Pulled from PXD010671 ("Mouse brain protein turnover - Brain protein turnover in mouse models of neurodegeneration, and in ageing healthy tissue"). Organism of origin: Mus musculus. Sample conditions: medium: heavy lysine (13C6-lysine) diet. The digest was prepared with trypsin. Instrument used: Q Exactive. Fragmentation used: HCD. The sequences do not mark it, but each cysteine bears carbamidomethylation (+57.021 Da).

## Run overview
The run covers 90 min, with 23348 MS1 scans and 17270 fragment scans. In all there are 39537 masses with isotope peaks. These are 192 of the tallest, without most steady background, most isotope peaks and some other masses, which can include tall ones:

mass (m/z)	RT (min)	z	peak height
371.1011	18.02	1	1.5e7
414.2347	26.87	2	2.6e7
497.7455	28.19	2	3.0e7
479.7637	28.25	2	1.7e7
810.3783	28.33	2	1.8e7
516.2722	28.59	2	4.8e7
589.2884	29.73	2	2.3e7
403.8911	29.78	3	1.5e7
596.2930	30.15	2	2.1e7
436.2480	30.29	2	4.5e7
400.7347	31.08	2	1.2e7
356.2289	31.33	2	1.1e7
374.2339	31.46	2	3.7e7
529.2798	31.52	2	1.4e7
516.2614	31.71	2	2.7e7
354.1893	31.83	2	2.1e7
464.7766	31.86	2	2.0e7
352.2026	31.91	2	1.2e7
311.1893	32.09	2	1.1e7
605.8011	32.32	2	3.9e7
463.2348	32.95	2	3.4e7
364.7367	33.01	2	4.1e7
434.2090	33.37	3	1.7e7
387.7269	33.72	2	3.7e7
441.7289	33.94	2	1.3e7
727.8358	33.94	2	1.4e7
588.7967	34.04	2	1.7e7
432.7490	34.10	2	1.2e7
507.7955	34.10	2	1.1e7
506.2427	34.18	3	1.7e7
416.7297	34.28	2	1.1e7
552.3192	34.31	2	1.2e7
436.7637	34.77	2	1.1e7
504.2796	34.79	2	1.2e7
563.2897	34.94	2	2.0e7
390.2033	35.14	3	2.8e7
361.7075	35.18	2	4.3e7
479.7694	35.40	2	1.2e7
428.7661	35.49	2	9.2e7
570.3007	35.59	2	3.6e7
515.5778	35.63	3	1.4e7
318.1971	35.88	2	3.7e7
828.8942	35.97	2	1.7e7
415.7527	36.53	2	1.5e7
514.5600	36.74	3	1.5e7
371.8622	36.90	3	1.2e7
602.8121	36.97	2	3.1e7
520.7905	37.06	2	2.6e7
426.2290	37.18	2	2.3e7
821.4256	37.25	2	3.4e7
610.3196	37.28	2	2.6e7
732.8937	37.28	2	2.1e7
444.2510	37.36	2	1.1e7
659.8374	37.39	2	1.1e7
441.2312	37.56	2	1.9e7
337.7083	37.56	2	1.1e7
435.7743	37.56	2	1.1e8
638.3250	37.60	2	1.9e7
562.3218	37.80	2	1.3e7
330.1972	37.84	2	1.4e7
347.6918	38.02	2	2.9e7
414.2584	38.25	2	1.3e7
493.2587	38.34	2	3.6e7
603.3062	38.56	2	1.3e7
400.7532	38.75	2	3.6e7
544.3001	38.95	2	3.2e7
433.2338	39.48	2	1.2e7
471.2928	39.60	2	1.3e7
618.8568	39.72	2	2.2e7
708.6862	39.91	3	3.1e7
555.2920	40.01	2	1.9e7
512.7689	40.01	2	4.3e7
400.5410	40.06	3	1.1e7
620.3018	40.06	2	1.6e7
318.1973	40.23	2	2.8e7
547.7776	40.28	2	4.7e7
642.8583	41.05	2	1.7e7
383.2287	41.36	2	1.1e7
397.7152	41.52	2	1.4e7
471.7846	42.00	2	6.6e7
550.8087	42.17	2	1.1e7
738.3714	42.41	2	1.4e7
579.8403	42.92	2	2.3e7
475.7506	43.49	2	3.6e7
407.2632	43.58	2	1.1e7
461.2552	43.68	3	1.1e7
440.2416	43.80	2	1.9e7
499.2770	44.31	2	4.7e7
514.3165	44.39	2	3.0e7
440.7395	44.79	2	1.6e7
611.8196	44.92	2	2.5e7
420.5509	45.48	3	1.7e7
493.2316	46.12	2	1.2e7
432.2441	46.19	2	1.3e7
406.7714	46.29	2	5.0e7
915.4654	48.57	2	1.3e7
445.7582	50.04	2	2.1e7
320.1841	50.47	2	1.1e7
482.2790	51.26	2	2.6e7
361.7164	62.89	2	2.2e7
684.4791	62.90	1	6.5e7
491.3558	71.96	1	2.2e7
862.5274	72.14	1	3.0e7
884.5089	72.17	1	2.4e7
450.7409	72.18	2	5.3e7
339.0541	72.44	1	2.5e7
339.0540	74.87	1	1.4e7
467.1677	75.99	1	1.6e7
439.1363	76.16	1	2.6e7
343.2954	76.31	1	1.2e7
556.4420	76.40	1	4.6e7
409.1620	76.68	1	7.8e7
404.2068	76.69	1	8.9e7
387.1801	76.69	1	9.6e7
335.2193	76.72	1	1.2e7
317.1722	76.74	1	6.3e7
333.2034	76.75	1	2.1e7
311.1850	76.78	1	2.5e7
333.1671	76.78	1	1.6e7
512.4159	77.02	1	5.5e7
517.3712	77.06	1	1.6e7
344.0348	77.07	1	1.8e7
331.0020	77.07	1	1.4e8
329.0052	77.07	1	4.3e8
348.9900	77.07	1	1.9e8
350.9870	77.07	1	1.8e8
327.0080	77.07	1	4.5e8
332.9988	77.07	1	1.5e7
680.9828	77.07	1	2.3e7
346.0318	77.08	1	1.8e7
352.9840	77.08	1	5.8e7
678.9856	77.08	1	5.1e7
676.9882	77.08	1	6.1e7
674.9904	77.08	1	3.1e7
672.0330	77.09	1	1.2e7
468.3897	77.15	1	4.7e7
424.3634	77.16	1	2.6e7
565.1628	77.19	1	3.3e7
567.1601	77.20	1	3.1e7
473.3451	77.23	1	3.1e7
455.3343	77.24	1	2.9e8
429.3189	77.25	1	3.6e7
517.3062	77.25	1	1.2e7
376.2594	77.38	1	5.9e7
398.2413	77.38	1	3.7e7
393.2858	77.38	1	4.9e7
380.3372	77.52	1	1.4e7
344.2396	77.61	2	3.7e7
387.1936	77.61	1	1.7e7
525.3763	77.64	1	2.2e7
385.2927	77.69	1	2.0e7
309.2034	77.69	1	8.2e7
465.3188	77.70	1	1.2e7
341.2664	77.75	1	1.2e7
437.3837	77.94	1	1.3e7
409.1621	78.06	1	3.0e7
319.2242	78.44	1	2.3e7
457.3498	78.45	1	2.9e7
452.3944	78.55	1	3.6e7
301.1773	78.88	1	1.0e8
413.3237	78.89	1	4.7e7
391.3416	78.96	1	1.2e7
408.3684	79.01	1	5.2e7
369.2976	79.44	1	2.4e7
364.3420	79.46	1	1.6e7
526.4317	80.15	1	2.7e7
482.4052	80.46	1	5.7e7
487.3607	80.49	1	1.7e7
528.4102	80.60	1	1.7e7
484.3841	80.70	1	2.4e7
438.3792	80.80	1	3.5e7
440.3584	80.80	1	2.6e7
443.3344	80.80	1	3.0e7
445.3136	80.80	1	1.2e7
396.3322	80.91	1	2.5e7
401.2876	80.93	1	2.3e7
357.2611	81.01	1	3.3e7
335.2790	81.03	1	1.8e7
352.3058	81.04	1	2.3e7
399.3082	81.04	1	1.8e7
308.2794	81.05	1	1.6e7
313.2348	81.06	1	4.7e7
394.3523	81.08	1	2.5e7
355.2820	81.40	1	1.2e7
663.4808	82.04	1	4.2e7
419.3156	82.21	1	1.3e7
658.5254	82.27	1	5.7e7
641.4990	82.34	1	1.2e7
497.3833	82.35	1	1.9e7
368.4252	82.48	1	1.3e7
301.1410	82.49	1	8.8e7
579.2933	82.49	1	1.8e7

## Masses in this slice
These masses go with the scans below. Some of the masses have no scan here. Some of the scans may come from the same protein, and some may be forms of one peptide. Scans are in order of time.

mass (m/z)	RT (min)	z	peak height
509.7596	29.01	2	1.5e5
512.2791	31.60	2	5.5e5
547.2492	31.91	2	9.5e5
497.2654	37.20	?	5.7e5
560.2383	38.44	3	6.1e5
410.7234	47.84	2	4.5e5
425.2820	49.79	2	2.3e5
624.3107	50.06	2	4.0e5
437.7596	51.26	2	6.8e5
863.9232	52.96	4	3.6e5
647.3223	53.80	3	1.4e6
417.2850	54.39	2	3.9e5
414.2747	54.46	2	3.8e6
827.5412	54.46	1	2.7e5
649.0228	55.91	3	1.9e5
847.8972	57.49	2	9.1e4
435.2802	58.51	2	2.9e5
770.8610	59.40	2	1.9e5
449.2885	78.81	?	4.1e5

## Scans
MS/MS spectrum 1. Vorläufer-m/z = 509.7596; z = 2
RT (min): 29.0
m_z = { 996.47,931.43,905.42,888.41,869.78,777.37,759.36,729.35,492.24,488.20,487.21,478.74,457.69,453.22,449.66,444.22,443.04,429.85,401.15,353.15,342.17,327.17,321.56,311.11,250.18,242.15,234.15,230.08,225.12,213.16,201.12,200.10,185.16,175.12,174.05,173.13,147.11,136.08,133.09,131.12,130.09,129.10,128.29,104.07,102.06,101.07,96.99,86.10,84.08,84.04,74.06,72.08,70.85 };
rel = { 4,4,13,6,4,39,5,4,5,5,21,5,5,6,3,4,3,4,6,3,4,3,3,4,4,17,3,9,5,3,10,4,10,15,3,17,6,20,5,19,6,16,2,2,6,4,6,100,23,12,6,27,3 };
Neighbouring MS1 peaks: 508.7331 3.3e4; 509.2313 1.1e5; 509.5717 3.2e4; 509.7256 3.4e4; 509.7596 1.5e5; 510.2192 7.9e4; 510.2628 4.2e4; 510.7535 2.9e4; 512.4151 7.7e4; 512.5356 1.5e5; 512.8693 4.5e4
Putative peptide: no confident match

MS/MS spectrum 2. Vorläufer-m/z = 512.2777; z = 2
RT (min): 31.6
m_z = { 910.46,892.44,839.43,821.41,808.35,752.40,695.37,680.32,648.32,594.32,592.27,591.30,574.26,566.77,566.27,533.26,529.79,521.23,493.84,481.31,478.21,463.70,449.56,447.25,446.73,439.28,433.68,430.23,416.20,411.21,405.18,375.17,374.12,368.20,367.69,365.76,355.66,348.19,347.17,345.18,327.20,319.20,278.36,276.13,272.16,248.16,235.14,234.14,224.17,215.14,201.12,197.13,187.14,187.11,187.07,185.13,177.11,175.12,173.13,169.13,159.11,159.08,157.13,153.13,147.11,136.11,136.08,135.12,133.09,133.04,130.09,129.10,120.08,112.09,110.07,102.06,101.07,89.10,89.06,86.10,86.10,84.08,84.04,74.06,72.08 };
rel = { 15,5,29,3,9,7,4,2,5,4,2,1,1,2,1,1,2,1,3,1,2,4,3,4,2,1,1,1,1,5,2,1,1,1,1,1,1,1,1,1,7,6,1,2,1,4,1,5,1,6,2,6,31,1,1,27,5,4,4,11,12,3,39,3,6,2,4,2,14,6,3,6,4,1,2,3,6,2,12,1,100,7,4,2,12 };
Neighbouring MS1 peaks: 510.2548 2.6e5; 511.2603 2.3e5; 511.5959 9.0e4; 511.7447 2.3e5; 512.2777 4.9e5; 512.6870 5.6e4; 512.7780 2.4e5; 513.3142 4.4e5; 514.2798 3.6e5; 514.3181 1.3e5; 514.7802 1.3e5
Putative peptide: IASGTFQATK
ID confidence: 0.99
From: PH and SEC7 domain-containing protein 3 (Psd3, Q2PFD7)
Explained peaks: 74.06 is imm T, 84.04 is imm Q-NH3, 84.08 is imm K-NH3, 86.10 is imm L/I, 101.07 is imm Q, 120.08 is imm F, 129.10 is y1-H2O, 130.09 is y1-NH3, 147.11 is y1, 157.13 is a2, 159.08 is internal AS, 185.13 is b2, 248.16 is y2, 272.16 is b3, 276.13 is internal FQ, 319.20 is y3, 348.19 is y6^2, 367.69 is y7-H2O^2, 411.21 is y8-H2O^2, 430.23 is b5, 446.73 is y9-H2O^2, 447.25 is y4, 594.32 is y5, 695.37 is y6, 752.40 is y7, 821.41 is y8-H2O, 839.43 is y8, 892.44 is y9-H2O, 910.46 is y9
Probable co-eluting peptide: TLCGLDESK (2+, m/z 511.74): 215.14 is b2, 234.14 is y2, 375.17 is b3, 478.21 is y4, 591.30 is y5, 648.32 is y6, 808.35 is y7

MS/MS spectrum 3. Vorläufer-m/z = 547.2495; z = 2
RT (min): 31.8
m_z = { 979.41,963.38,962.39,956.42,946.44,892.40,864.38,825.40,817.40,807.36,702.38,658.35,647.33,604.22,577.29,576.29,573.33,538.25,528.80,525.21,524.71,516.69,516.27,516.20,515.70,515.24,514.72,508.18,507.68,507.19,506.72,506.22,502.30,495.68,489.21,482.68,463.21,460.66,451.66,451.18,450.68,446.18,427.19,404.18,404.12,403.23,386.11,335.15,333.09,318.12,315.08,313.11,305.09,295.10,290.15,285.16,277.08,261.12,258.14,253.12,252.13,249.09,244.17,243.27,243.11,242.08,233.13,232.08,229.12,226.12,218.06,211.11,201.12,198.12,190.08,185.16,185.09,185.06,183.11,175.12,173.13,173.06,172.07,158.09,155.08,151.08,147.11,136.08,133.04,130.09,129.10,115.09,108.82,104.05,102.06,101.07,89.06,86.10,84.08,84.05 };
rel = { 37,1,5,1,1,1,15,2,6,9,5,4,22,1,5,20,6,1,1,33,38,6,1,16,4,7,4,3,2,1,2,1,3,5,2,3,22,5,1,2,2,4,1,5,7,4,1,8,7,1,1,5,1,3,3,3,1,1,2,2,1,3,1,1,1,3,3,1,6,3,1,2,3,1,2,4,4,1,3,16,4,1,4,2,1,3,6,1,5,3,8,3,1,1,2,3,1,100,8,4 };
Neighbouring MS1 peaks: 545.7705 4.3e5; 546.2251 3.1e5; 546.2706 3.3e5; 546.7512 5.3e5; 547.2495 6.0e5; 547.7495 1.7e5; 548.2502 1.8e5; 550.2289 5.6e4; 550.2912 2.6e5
Putative peptide: M[Oxidation]EDEAVLDR
ID confidence: 0.99
From: Electrogenic sodium bicarbonate cotransporter 1 (Slc4a4, O88343)
Explained peaks: 84.05 is imm E-H2O, 86.10 is imm L/I, 102.06 is imm E, 104.05 is imm M, 158.09 is y1-NH3, 175.12 is y1, 249.09 is a2, 277.08 is b2, 290.15 is y2, 403.23 is y3, 502.30 is y4, 573.33 is y5, 702.38 is y6, 817.40 is y7, 946.44 is y8

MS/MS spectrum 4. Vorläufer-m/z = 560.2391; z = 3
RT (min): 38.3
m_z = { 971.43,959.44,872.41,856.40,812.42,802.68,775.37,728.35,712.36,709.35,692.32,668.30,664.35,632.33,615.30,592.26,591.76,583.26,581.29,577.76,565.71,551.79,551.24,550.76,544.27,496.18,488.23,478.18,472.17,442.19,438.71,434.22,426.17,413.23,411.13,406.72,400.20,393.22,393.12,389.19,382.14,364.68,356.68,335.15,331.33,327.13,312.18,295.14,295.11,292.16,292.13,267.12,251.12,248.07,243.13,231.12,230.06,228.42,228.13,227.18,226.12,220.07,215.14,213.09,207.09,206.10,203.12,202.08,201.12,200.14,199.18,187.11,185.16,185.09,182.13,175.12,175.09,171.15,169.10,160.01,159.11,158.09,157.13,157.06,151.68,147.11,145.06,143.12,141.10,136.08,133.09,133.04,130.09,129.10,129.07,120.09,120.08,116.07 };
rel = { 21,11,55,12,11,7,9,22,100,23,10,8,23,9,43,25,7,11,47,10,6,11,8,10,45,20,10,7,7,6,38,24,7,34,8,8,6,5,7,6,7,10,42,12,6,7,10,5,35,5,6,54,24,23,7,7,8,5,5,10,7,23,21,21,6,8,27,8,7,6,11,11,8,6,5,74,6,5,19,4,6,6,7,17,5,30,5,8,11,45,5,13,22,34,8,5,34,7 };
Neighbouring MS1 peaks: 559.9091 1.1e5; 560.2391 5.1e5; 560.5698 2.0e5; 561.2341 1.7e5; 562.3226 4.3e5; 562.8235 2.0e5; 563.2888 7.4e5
Putative peptide: M[Oxidation]FSNPDN[Deamidated]GSPAMTHR
ID confidence: 0.90
From: Electrogenic sodium bicarbonate cotransporter 1 (Slc4a4, O88343)
Explained peaks: 120.08 is imm F, 158.09 is y1-NH3, 175.12 is y1, 267.12 is a2, 295.11 is b2, 312.18 is y2, 327.13 is internal NPD, 356.68 is y6^2, 382.14 is b3, 400.20 is y7^2, 413.23 is y3, 472.17 is internal PDN[Deamidated]GS, 478.18 is b4-H2O, 496.18 is b4, 544.27 is y4, 583.26 is y11-H2O^2, 592.26 is y11^2, 615.30 is y5, 712.36 is y6, 856.40 is y8, 971.43 is y9

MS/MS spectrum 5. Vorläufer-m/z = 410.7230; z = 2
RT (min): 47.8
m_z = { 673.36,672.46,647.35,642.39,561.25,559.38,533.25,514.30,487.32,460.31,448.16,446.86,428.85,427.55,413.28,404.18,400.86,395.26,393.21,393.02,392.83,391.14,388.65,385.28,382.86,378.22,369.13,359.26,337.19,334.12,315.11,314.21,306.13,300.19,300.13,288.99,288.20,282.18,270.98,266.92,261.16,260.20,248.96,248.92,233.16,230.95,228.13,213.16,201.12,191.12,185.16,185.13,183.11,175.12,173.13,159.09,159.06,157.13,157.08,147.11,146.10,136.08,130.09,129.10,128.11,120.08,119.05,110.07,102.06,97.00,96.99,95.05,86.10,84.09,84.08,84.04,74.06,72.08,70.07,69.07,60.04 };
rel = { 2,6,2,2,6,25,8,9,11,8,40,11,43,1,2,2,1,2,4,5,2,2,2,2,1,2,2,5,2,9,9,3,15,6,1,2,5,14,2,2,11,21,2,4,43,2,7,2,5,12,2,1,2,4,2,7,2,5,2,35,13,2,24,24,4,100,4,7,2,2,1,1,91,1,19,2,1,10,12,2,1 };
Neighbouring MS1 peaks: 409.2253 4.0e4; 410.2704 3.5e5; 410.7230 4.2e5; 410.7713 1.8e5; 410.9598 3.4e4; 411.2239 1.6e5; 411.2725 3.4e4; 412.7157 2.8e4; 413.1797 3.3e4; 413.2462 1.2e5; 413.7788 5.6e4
Putative peptide: [Delta:H(2)C(2)]-FCGGLIK
ID confidence: 0.90
From: Electrogenic sodium bicarbonate cotransporter 1 (Slc4a4, O88343)
Explained peaks: 84.08 is imm K-NH3, 86.10 is imm L/I, 120.08 is imm F, 129.10 is y1-H2O, 130.09 is y1-NH3, 146.10 is a1, 147.11 is y1, 228.13 is internal GGL, 260.20 is y2, 306.13 is a2, 334.12 is b2, 391.14 is b3, 413.28 is y4-NH3, 448.16 is b4, 487.32 is y5, 533.25 is a5, 561.25 is b5

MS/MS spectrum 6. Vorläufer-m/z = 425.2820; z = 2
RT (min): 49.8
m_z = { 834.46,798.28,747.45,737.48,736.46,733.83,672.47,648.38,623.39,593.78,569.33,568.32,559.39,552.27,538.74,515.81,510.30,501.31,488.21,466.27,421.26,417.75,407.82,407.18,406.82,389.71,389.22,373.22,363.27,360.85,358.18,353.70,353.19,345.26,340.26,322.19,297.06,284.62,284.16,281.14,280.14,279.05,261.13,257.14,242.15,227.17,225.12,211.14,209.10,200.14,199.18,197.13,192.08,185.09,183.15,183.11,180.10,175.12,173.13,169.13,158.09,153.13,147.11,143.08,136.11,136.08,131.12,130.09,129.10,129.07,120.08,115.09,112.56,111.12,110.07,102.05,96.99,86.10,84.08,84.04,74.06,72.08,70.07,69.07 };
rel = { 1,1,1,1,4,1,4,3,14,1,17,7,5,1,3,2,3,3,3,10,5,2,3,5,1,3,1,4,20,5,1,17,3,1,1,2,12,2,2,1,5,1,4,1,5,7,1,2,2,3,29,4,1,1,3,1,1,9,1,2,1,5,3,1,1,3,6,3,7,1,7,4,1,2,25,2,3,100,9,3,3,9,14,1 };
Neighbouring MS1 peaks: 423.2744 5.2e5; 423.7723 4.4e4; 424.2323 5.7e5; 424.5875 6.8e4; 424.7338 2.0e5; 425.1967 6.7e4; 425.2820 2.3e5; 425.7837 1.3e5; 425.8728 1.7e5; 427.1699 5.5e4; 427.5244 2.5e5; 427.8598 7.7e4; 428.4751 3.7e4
Putative peptide: LLLM[Oxidation]PLK[Label:13C(6)]
ID confidence: 0.60
From: Electrogenic sodium bicarbonate cotransporter 1 (Slc4a4, O88343), if the peptide is right
Explained peaks: 70.07 is imm P, 86.10 is imm L/I, 136.11 is y1-NH3, 153.13 is y1, 183.15 is internal PL-CO, 199.18 is a2, 211.14 is internal PL, 227.17 is b2, 261.13 is internal LM[Oxidation], 340.26 is b3, 345.26 is y3-H2O, 358.18 is internal LM[Oxidation]P, 363.27 is y3, 510.30 is y4, 559.39 is y5-CH4SO, 623.39 is y5, 672.47 is y6-CH4SO, 736.46 is y6

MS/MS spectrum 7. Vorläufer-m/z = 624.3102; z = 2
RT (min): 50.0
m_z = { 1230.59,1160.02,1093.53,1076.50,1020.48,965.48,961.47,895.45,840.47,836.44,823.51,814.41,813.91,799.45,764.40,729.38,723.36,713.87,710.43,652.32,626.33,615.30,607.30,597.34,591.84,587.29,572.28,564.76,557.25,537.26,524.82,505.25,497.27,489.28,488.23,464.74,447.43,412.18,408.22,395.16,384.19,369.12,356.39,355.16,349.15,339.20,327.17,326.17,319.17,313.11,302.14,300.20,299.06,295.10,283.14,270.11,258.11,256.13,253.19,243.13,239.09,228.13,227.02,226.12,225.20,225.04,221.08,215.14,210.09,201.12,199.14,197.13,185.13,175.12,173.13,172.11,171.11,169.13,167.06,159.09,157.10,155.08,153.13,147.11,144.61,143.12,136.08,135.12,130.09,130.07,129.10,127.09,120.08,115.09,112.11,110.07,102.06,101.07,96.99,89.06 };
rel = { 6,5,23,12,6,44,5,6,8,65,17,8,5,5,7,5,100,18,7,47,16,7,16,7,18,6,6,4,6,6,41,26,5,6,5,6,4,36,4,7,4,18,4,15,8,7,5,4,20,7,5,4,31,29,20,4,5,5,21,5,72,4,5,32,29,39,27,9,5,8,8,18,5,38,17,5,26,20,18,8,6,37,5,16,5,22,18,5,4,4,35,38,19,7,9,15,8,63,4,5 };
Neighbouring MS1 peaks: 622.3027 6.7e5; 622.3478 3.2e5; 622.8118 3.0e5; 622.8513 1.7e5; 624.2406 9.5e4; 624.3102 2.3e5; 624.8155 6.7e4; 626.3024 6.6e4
Putative peptide: GPQEIAFWGSR
ID confidence: 0.99
From: PH and SEC7 domain-containing protein 3 (Psd3, Q2PFD7)
Explained peaks: 101.07 is imm Q, 102.06 is imm E, 120.08 is imm F, 127.09 is a2, 155.08 is b2, 159.09 is imm W, 175.12 is y1, 283.14 is b3, 302.14 is y3-NH3, 319.17 is y3, 355.16 is internal PQE, 384.19 is a4, 395.16 is b4-NH3, 412.18 is b4, 488.23 is y4-NH3, 505.25 is y4, 587.29 is y10-NH3^2, 615.30 is parent-H2O^2, 652.32 is y5, 723.36 is y6, 836.44 is y7, 965.48 is y8, 1093.53 is y9

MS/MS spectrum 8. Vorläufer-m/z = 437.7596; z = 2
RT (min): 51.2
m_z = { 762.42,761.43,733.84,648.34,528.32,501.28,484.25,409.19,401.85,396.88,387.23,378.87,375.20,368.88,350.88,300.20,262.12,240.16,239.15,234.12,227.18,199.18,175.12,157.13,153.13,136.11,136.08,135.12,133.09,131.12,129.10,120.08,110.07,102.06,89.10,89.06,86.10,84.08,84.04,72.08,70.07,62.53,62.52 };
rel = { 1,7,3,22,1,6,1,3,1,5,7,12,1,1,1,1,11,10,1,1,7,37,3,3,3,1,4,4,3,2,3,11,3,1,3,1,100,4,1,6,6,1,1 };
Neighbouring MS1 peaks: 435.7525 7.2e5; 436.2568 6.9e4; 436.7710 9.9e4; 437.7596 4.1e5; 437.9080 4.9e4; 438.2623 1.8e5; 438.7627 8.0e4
Putative peptide: LLFNFSK[Label:13C(6)]
ID confidence: 0.99
From: Electrogenic sodium bicarbonate cotransporter 1 (Slc4a4, O88343)
Explained peaks: 86.10 is imm L/I, 120.08 is imm F, 135.12 is y1-H2O, 136.11 is y1-NH3, 153.13 is y1, 199.18 is a2, 227.18 is b2, 234.12 is internal FN-CO, 240.16 is y2, 262.12 is internal FN, 375.20 is internal LFN, 387.23 is y3, 409.19 is internal FNF, 484.25 is y4-NH3, 501.28 is y4, 648.34 is y5, 761.43 is y6

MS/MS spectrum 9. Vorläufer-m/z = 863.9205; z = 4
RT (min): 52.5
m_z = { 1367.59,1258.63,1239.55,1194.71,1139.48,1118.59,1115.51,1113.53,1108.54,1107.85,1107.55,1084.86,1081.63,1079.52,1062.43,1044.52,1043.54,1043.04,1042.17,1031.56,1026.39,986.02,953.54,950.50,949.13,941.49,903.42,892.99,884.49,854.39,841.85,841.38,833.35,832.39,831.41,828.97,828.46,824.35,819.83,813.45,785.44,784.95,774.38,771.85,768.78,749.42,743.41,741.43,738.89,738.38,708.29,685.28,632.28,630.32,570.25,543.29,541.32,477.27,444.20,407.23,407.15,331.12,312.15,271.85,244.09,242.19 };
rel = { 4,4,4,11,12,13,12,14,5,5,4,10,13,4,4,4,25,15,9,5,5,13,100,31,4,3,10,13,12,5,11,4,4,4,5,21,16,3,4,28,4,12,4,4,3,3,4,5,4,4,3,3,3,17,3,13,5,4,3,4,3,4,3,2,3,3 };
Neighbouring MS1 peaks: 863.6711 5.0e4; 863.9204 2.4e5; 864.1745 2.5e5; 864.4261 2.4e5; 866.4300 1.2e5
Putative peptide: ISENYSDKSDVENADESSSSILKPLISPAAER via the M+1 peak
ID confidence: 0.70
Close rivals: ISENYSDKSDVEN[Deamidated]ADESSSSILKPLISPAAER (confidence 0.20)
A deamidated peptide is hard to tell from a heavier isotope of the unmodified one.
From: Electrogenic sodium bicarbonate cotransporter 1 (Slc4a4, O88343)
Explained peaks for the leading candidate: 242.19 is internal LK, 244.09 is internal EN, 312.15 is b3-H2O, 331.12 is internal SEN, 407.15 is internal ENY, 444.20 is b4, 477.27 is y9^2, 541.32 is y10^2, 543.29 is y5, 570.25 is b10^2, 630.32 is y6, 741.43 is y14^2, 784.95 is y15^2, 828.46 is y16^2, 828.97 is y16^2 iso1, 892.99 is y17^2, 941.49 is y18-H2O^2, 949.13 is y27^3, 950.50 is y18^2, 953.54 is y9, 986.02 is y19^2, 1043.04 is y20^2, 1043.54 is y20^2 iso1, 1081.63 is y10, 1107.55 is y21^2, 1113.53 is y31^3, 1139.48 is b10, 1194.71 is y11, 1367.59 is b12

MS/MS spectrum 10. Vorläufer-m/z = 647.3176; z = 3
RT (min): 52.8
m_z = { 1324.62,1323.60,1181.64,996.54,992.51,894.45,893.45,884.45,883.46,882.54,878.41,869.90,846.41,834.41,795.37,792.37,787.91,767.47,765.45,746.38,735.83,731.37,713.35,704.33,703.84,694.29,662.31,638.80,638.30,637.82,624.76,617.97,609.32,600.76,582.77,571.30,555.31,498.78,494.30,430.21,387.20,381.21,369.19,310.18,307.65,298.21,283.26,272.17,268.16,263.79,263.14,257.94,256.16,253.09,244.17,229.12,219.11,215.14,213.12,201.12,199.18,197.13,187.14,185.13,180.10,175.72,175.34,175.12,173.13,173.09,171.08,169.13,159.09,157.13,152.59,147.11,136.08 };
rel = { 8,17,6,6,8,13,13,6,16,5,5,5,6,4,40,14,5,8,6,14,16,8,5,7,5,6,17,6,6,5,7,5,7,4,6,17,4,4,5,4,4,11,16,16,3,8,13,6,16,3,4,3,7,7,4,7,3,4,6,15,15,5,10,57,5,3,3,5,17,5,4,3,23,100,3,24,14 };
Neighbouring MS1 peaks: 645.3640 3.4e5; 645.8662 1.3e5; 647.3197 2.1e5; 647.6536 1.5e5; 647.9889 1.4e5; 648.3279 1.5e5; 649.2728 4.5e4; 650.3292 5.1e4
Putative peptide: AIATLM[Oxidation]SDEVFHDIAYK
ID confidence: 0.99
From: Electrogenic sodium bicarbonate cotransporter 1 (Slc4a4, O88343)
Explained peaks: 136.08 is imm Y, 147.11 is y1, 157.13 is a2, 173.09 is internal AT, 185.13 is b2, 187.14 is internal TL-CO, 197.13 is internal TL-H2O, 201.12 is internal EV-CO, 215.14 is internal TL, 229.12 is internal EV, 253.09 is internal HD, 256.16 is b3, 310.18 is y2, 381.21 is y3, 494.30 is y4, 609.32 is y5, 662.31 is y11^2, 735.83 is y12^2, 746.38 is y6, 792.37 is y13^2, 846.41 is y15-CH4SO^2, 869.90 is y15-NH3^2, 878.41 is y15^2, 893.45 is y7, 894.45 is y7 iso1, 992.51 is y8, 1323.60 is y11

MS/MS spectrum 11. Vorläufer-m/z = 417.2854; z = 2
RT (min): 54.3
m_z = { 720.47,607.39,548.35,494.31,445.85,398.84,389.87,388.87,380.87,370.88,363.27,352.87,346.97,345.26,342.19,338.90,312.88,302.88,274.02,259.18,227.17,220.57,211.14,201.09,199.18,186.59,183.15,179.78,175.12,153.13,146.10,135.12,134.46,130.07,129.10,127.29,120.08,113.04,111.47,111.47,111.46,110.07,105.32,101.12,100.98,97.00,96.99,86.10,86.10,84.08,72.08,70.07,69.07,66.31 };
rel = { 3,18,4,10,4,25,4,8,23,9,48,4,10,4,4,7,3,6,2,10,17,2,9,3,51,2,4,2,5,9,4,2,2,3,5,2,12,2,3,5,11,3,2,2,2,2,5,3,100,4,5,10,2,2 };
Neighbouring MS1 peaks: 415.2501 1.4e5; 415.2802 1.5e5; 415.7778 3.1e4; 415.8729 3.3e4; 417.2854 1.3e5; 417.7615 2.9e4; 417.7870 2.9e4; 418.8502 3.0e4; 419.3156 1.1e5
Putative peptide: LLLMPLK[Label:13C(6)]
ID confidence: 0.99
From: Electrogenic sodium bicarbonate cotransporter 1 (Slc4a4, O88343)
Explained peaks: 70.07 is imm P, 86.10 is imm L/I, 135.12 is y1-H2O, 153.13 is y1, 183.15 is internal PL-CO, 199.18 is a2, 211.14 is internal PL, 227.17 is b2, 345.26 is y3-H2O, 363.27 is y3, 494.31 is y4, 607.39 is y5, 720.47 is y6

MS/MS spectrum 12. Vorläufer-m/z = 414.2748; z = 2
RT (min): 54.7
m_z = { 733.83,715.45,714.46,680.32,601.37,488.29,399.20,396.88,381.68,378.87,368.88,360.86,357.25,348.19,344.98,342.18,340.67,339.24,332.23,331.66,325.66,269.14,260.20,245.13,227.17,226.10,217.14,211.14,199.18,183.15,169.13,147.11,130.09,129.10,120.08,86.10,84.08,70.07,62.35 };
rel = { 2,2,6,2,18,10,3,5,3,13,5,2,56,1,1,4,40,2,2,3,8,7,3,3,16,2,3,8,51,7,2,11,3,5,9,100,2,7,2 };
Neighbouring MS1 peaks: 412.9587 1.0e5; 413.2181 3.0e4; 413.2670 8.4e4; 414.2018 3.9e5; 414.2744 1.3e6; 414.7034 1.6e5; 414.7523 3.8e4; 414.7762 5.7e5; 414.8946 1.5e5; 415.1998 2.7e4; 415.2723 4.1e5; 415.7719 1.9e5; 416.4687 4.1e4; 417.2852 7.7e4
Compared with scan 11, the neutral mass is about 6.02 Da lighter. Recurring here: that scan's b2. Moved by the same mass: scan 11's y1 to 147.11, y3 to 357.25, y4 to 488.29, y5 to 601.37, y6 to 714.46.
Putative peptide: LLLMPLK
ID confidence: 0.99
From: Electrogenic sodium bicarbonate cotransporter 1 (Slc4a4, O88343)
Explained peaks: 70.07 is imm P, 84.08 is imm K-NH3, 86.10 is imm L/I, 129.10 is y1-H2O, 130.09 is y1-NH3, 147.11 is y1, 183.15 is internal PL-CO, 199.18 is a2, 211.14 is internal PL, 217.14 is internal LM-CO, 227.17 is b2, 245.13 is internal LM, 260.20 is y2, 339.24 is y3-H2O, 342.18 is internal LMP, 357.25 is y3, 488.29 is y4, 601.37 is y5, 714.46 is y6

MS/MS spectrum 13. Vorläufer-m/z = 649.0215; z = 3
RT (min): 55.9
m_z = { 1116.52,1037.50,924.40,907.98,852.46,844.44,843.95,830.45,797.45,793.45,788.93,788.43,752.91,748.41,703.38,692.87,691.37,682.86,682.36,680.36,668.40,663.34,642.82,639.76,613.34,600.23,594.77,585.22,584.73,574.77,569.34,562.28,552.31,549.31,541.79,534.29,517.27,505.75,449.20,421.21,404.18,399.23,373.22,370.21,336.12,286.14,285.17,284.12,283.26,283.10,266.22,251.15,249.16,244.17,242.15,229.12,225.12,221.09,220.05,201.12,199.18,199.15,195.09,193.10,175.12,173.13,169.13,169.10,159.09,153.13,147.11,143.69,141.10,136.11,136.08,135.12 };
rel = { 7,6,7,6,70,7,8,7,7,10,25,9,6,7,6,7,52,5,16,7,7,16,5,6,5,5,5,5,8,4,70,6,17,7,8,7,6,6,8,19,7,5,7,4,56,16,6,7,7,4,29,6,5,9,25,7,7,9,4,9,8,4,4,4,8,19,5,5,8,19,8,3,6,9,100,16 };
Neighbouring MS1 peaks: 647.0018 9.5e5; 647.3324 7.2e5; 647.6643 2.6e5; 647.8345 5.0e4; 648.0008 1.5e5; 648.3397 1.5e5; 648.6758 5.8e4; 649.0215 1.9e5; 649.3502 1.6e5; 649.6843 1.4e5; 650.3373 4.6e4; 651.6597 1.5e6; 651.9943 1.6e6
Putative peptide: not identified

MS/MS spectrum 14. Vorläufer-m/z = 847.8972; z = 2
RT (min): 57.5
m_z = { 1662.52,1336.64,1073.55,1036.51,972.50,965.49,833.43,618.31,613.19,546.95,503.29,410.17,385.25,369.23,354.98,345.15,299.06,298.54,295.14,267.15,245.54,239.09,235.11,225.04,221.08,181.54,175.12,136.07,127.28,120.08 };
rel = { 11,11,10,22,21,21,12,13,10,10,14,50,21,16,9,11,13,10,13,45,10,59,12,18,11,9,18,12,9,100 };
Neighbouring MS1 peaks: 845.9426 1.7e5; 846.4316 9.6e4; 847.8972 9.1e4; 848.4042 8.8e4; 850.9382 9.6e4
Putative peptide: FFDFTGM[Oxidation]TLDQSLR via the M+1 peak
ID confidence: 0.90
From: PH and SEC7 domain-containing protein 3 (Psd3, Q2PFD7)
Explained peaks: 120.08 is imm F, 175.12 is y1, 267.15 is a2, 295.14 is b2, 410.17 is b3, 503.29 is y4, 618.31 is y5, 1036.51 is y9

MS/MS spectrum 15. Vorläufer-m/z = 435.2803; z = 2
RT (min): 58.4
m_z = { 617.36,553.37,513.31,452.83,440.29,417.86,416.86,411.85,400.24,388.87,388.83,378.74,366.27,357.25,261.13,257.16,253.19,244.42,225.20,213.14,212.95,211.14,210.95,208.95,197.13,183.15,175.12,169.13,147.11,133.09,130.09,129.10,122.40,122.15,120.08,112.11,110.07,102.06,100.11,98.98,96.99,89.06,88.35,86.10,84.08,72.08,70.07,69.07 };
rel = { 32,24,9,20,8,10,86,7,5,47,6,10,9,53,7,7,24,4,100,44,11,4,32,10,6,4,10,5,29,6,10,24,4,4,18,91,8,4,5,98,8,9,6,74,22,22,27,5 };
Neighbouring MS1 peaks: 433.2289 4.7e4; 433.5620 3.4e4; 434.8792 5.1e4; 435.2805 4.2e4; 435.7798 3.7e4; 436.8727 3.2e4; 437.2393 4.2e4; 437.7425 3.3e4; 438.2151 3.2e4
Putative peptide: [Delta:H(2)C(2)]-LLLM[Oxidation]PLK
ID confidence: 0.85
From: Electrogenic sodium bicarbonate cotransporter 1 (Slc4a4, O88343)
Explained peaks: 70.07 is imm P, 84.08 is imm K-NH3, 86.10 is imm L/I, 112.11 is a1, 129.10 is y1-H2O, 130.09 is y1-NH3, 147.11 is y1, 183.15 is internal PL-CO, 211.14 is internal PL, 225.20 is a2, 253.19 is b2, 261.13 is internal LM[Oxidation], 357.25 is y3, 366.27 is b3, 440.29 is y4-CH4SO, 513.31 is b4, 553.37 is y5-CH4SO, 617.36 is y5

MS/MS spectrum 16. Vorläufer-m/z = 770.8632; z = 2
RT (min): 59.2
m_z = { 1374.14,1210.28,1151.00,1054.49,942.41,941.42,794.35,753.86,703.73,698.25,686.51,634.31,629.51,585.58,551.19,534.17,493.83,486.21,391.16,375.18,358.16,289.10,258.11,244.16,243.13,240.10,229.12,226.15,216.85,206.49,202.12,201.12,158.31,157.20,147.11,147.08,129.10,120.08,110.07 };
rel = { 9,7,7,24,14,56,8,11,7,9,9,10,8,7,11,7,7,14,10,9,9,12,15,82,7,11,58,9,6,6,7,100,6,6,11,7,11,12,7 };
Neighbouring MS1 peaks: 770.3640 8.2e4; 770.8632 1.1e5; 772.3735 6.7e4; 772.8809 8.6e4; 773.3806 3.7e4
Putative peptide: not identified

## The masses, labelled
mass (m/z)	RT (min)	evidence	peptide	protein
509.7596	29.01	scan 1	no label	-
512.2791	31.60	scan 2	IASGTFQATK	Psd3
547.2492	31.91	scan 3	M[Oxidation]EDEAVLDR	Slc4a4
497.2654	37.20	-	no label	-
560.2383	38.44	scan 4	M[Oxidation]FSNPDN[Deamidated]GSPAMTHR	Slc4a4
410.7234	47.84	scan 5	[Delta:H(2)C(2)]-FCGGLIK	Slc4a4
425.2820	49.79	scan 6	LLLM[Oxidation]PLK[Label:13C(6)] (uncertain)	Slc4a4, if the peptide is right
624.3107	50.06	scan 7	GPQEIAFWGSR	Psd3
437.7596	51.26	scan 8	LLFNFSK[Label:13C(6)]	Slc4a4
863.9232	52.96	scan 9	ISENYSDKSDVENADESSSSILKPLISPAAER via the M+1 peak (uncertain)	Slc4a4
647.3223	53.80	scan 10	AIATLM[Oxidation]SDEVFHDIAYK	Slc4a4
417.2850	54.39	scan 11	LLLMPLK[Label:13C(6)]	Slc4a4
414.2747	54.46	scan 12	LLLMPLK	Slc4a4
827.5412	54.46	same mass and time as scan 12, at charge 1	LLLMPLK	Slc4a4
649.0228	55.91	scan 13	no label	-
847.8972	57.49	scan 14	FFDFTGM[Oxidation]TLDQSLR via the M+1 peak	Psd3
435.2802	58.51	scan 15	[Delta:H(2)C(2)]-LLLM[Oxidation]PLK	Slc4a4
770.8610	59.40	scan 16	no label	-
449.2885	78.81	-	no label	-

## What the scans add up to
- Scans 2, 7 and 14: 3 peptides of PH and SEC7 domain-containing protein 3 (Psd3, Q2PFD7). These scans cover residues 141-150, 521-531 and 613-626 of its 1037 residues.
- Scans 3, 4, 5, 8, 9, 10, 11, 12 and 15: 7 peptides of Electrogenic sodium bicarbonate cotransporter 1 (Slc4a4, O88343). These scans cover residues 1-9, 60-91, 237-251, 343-359, 442-448, 538-544 and 928-934 of its 1079 residues. Scan 6 may belong here too.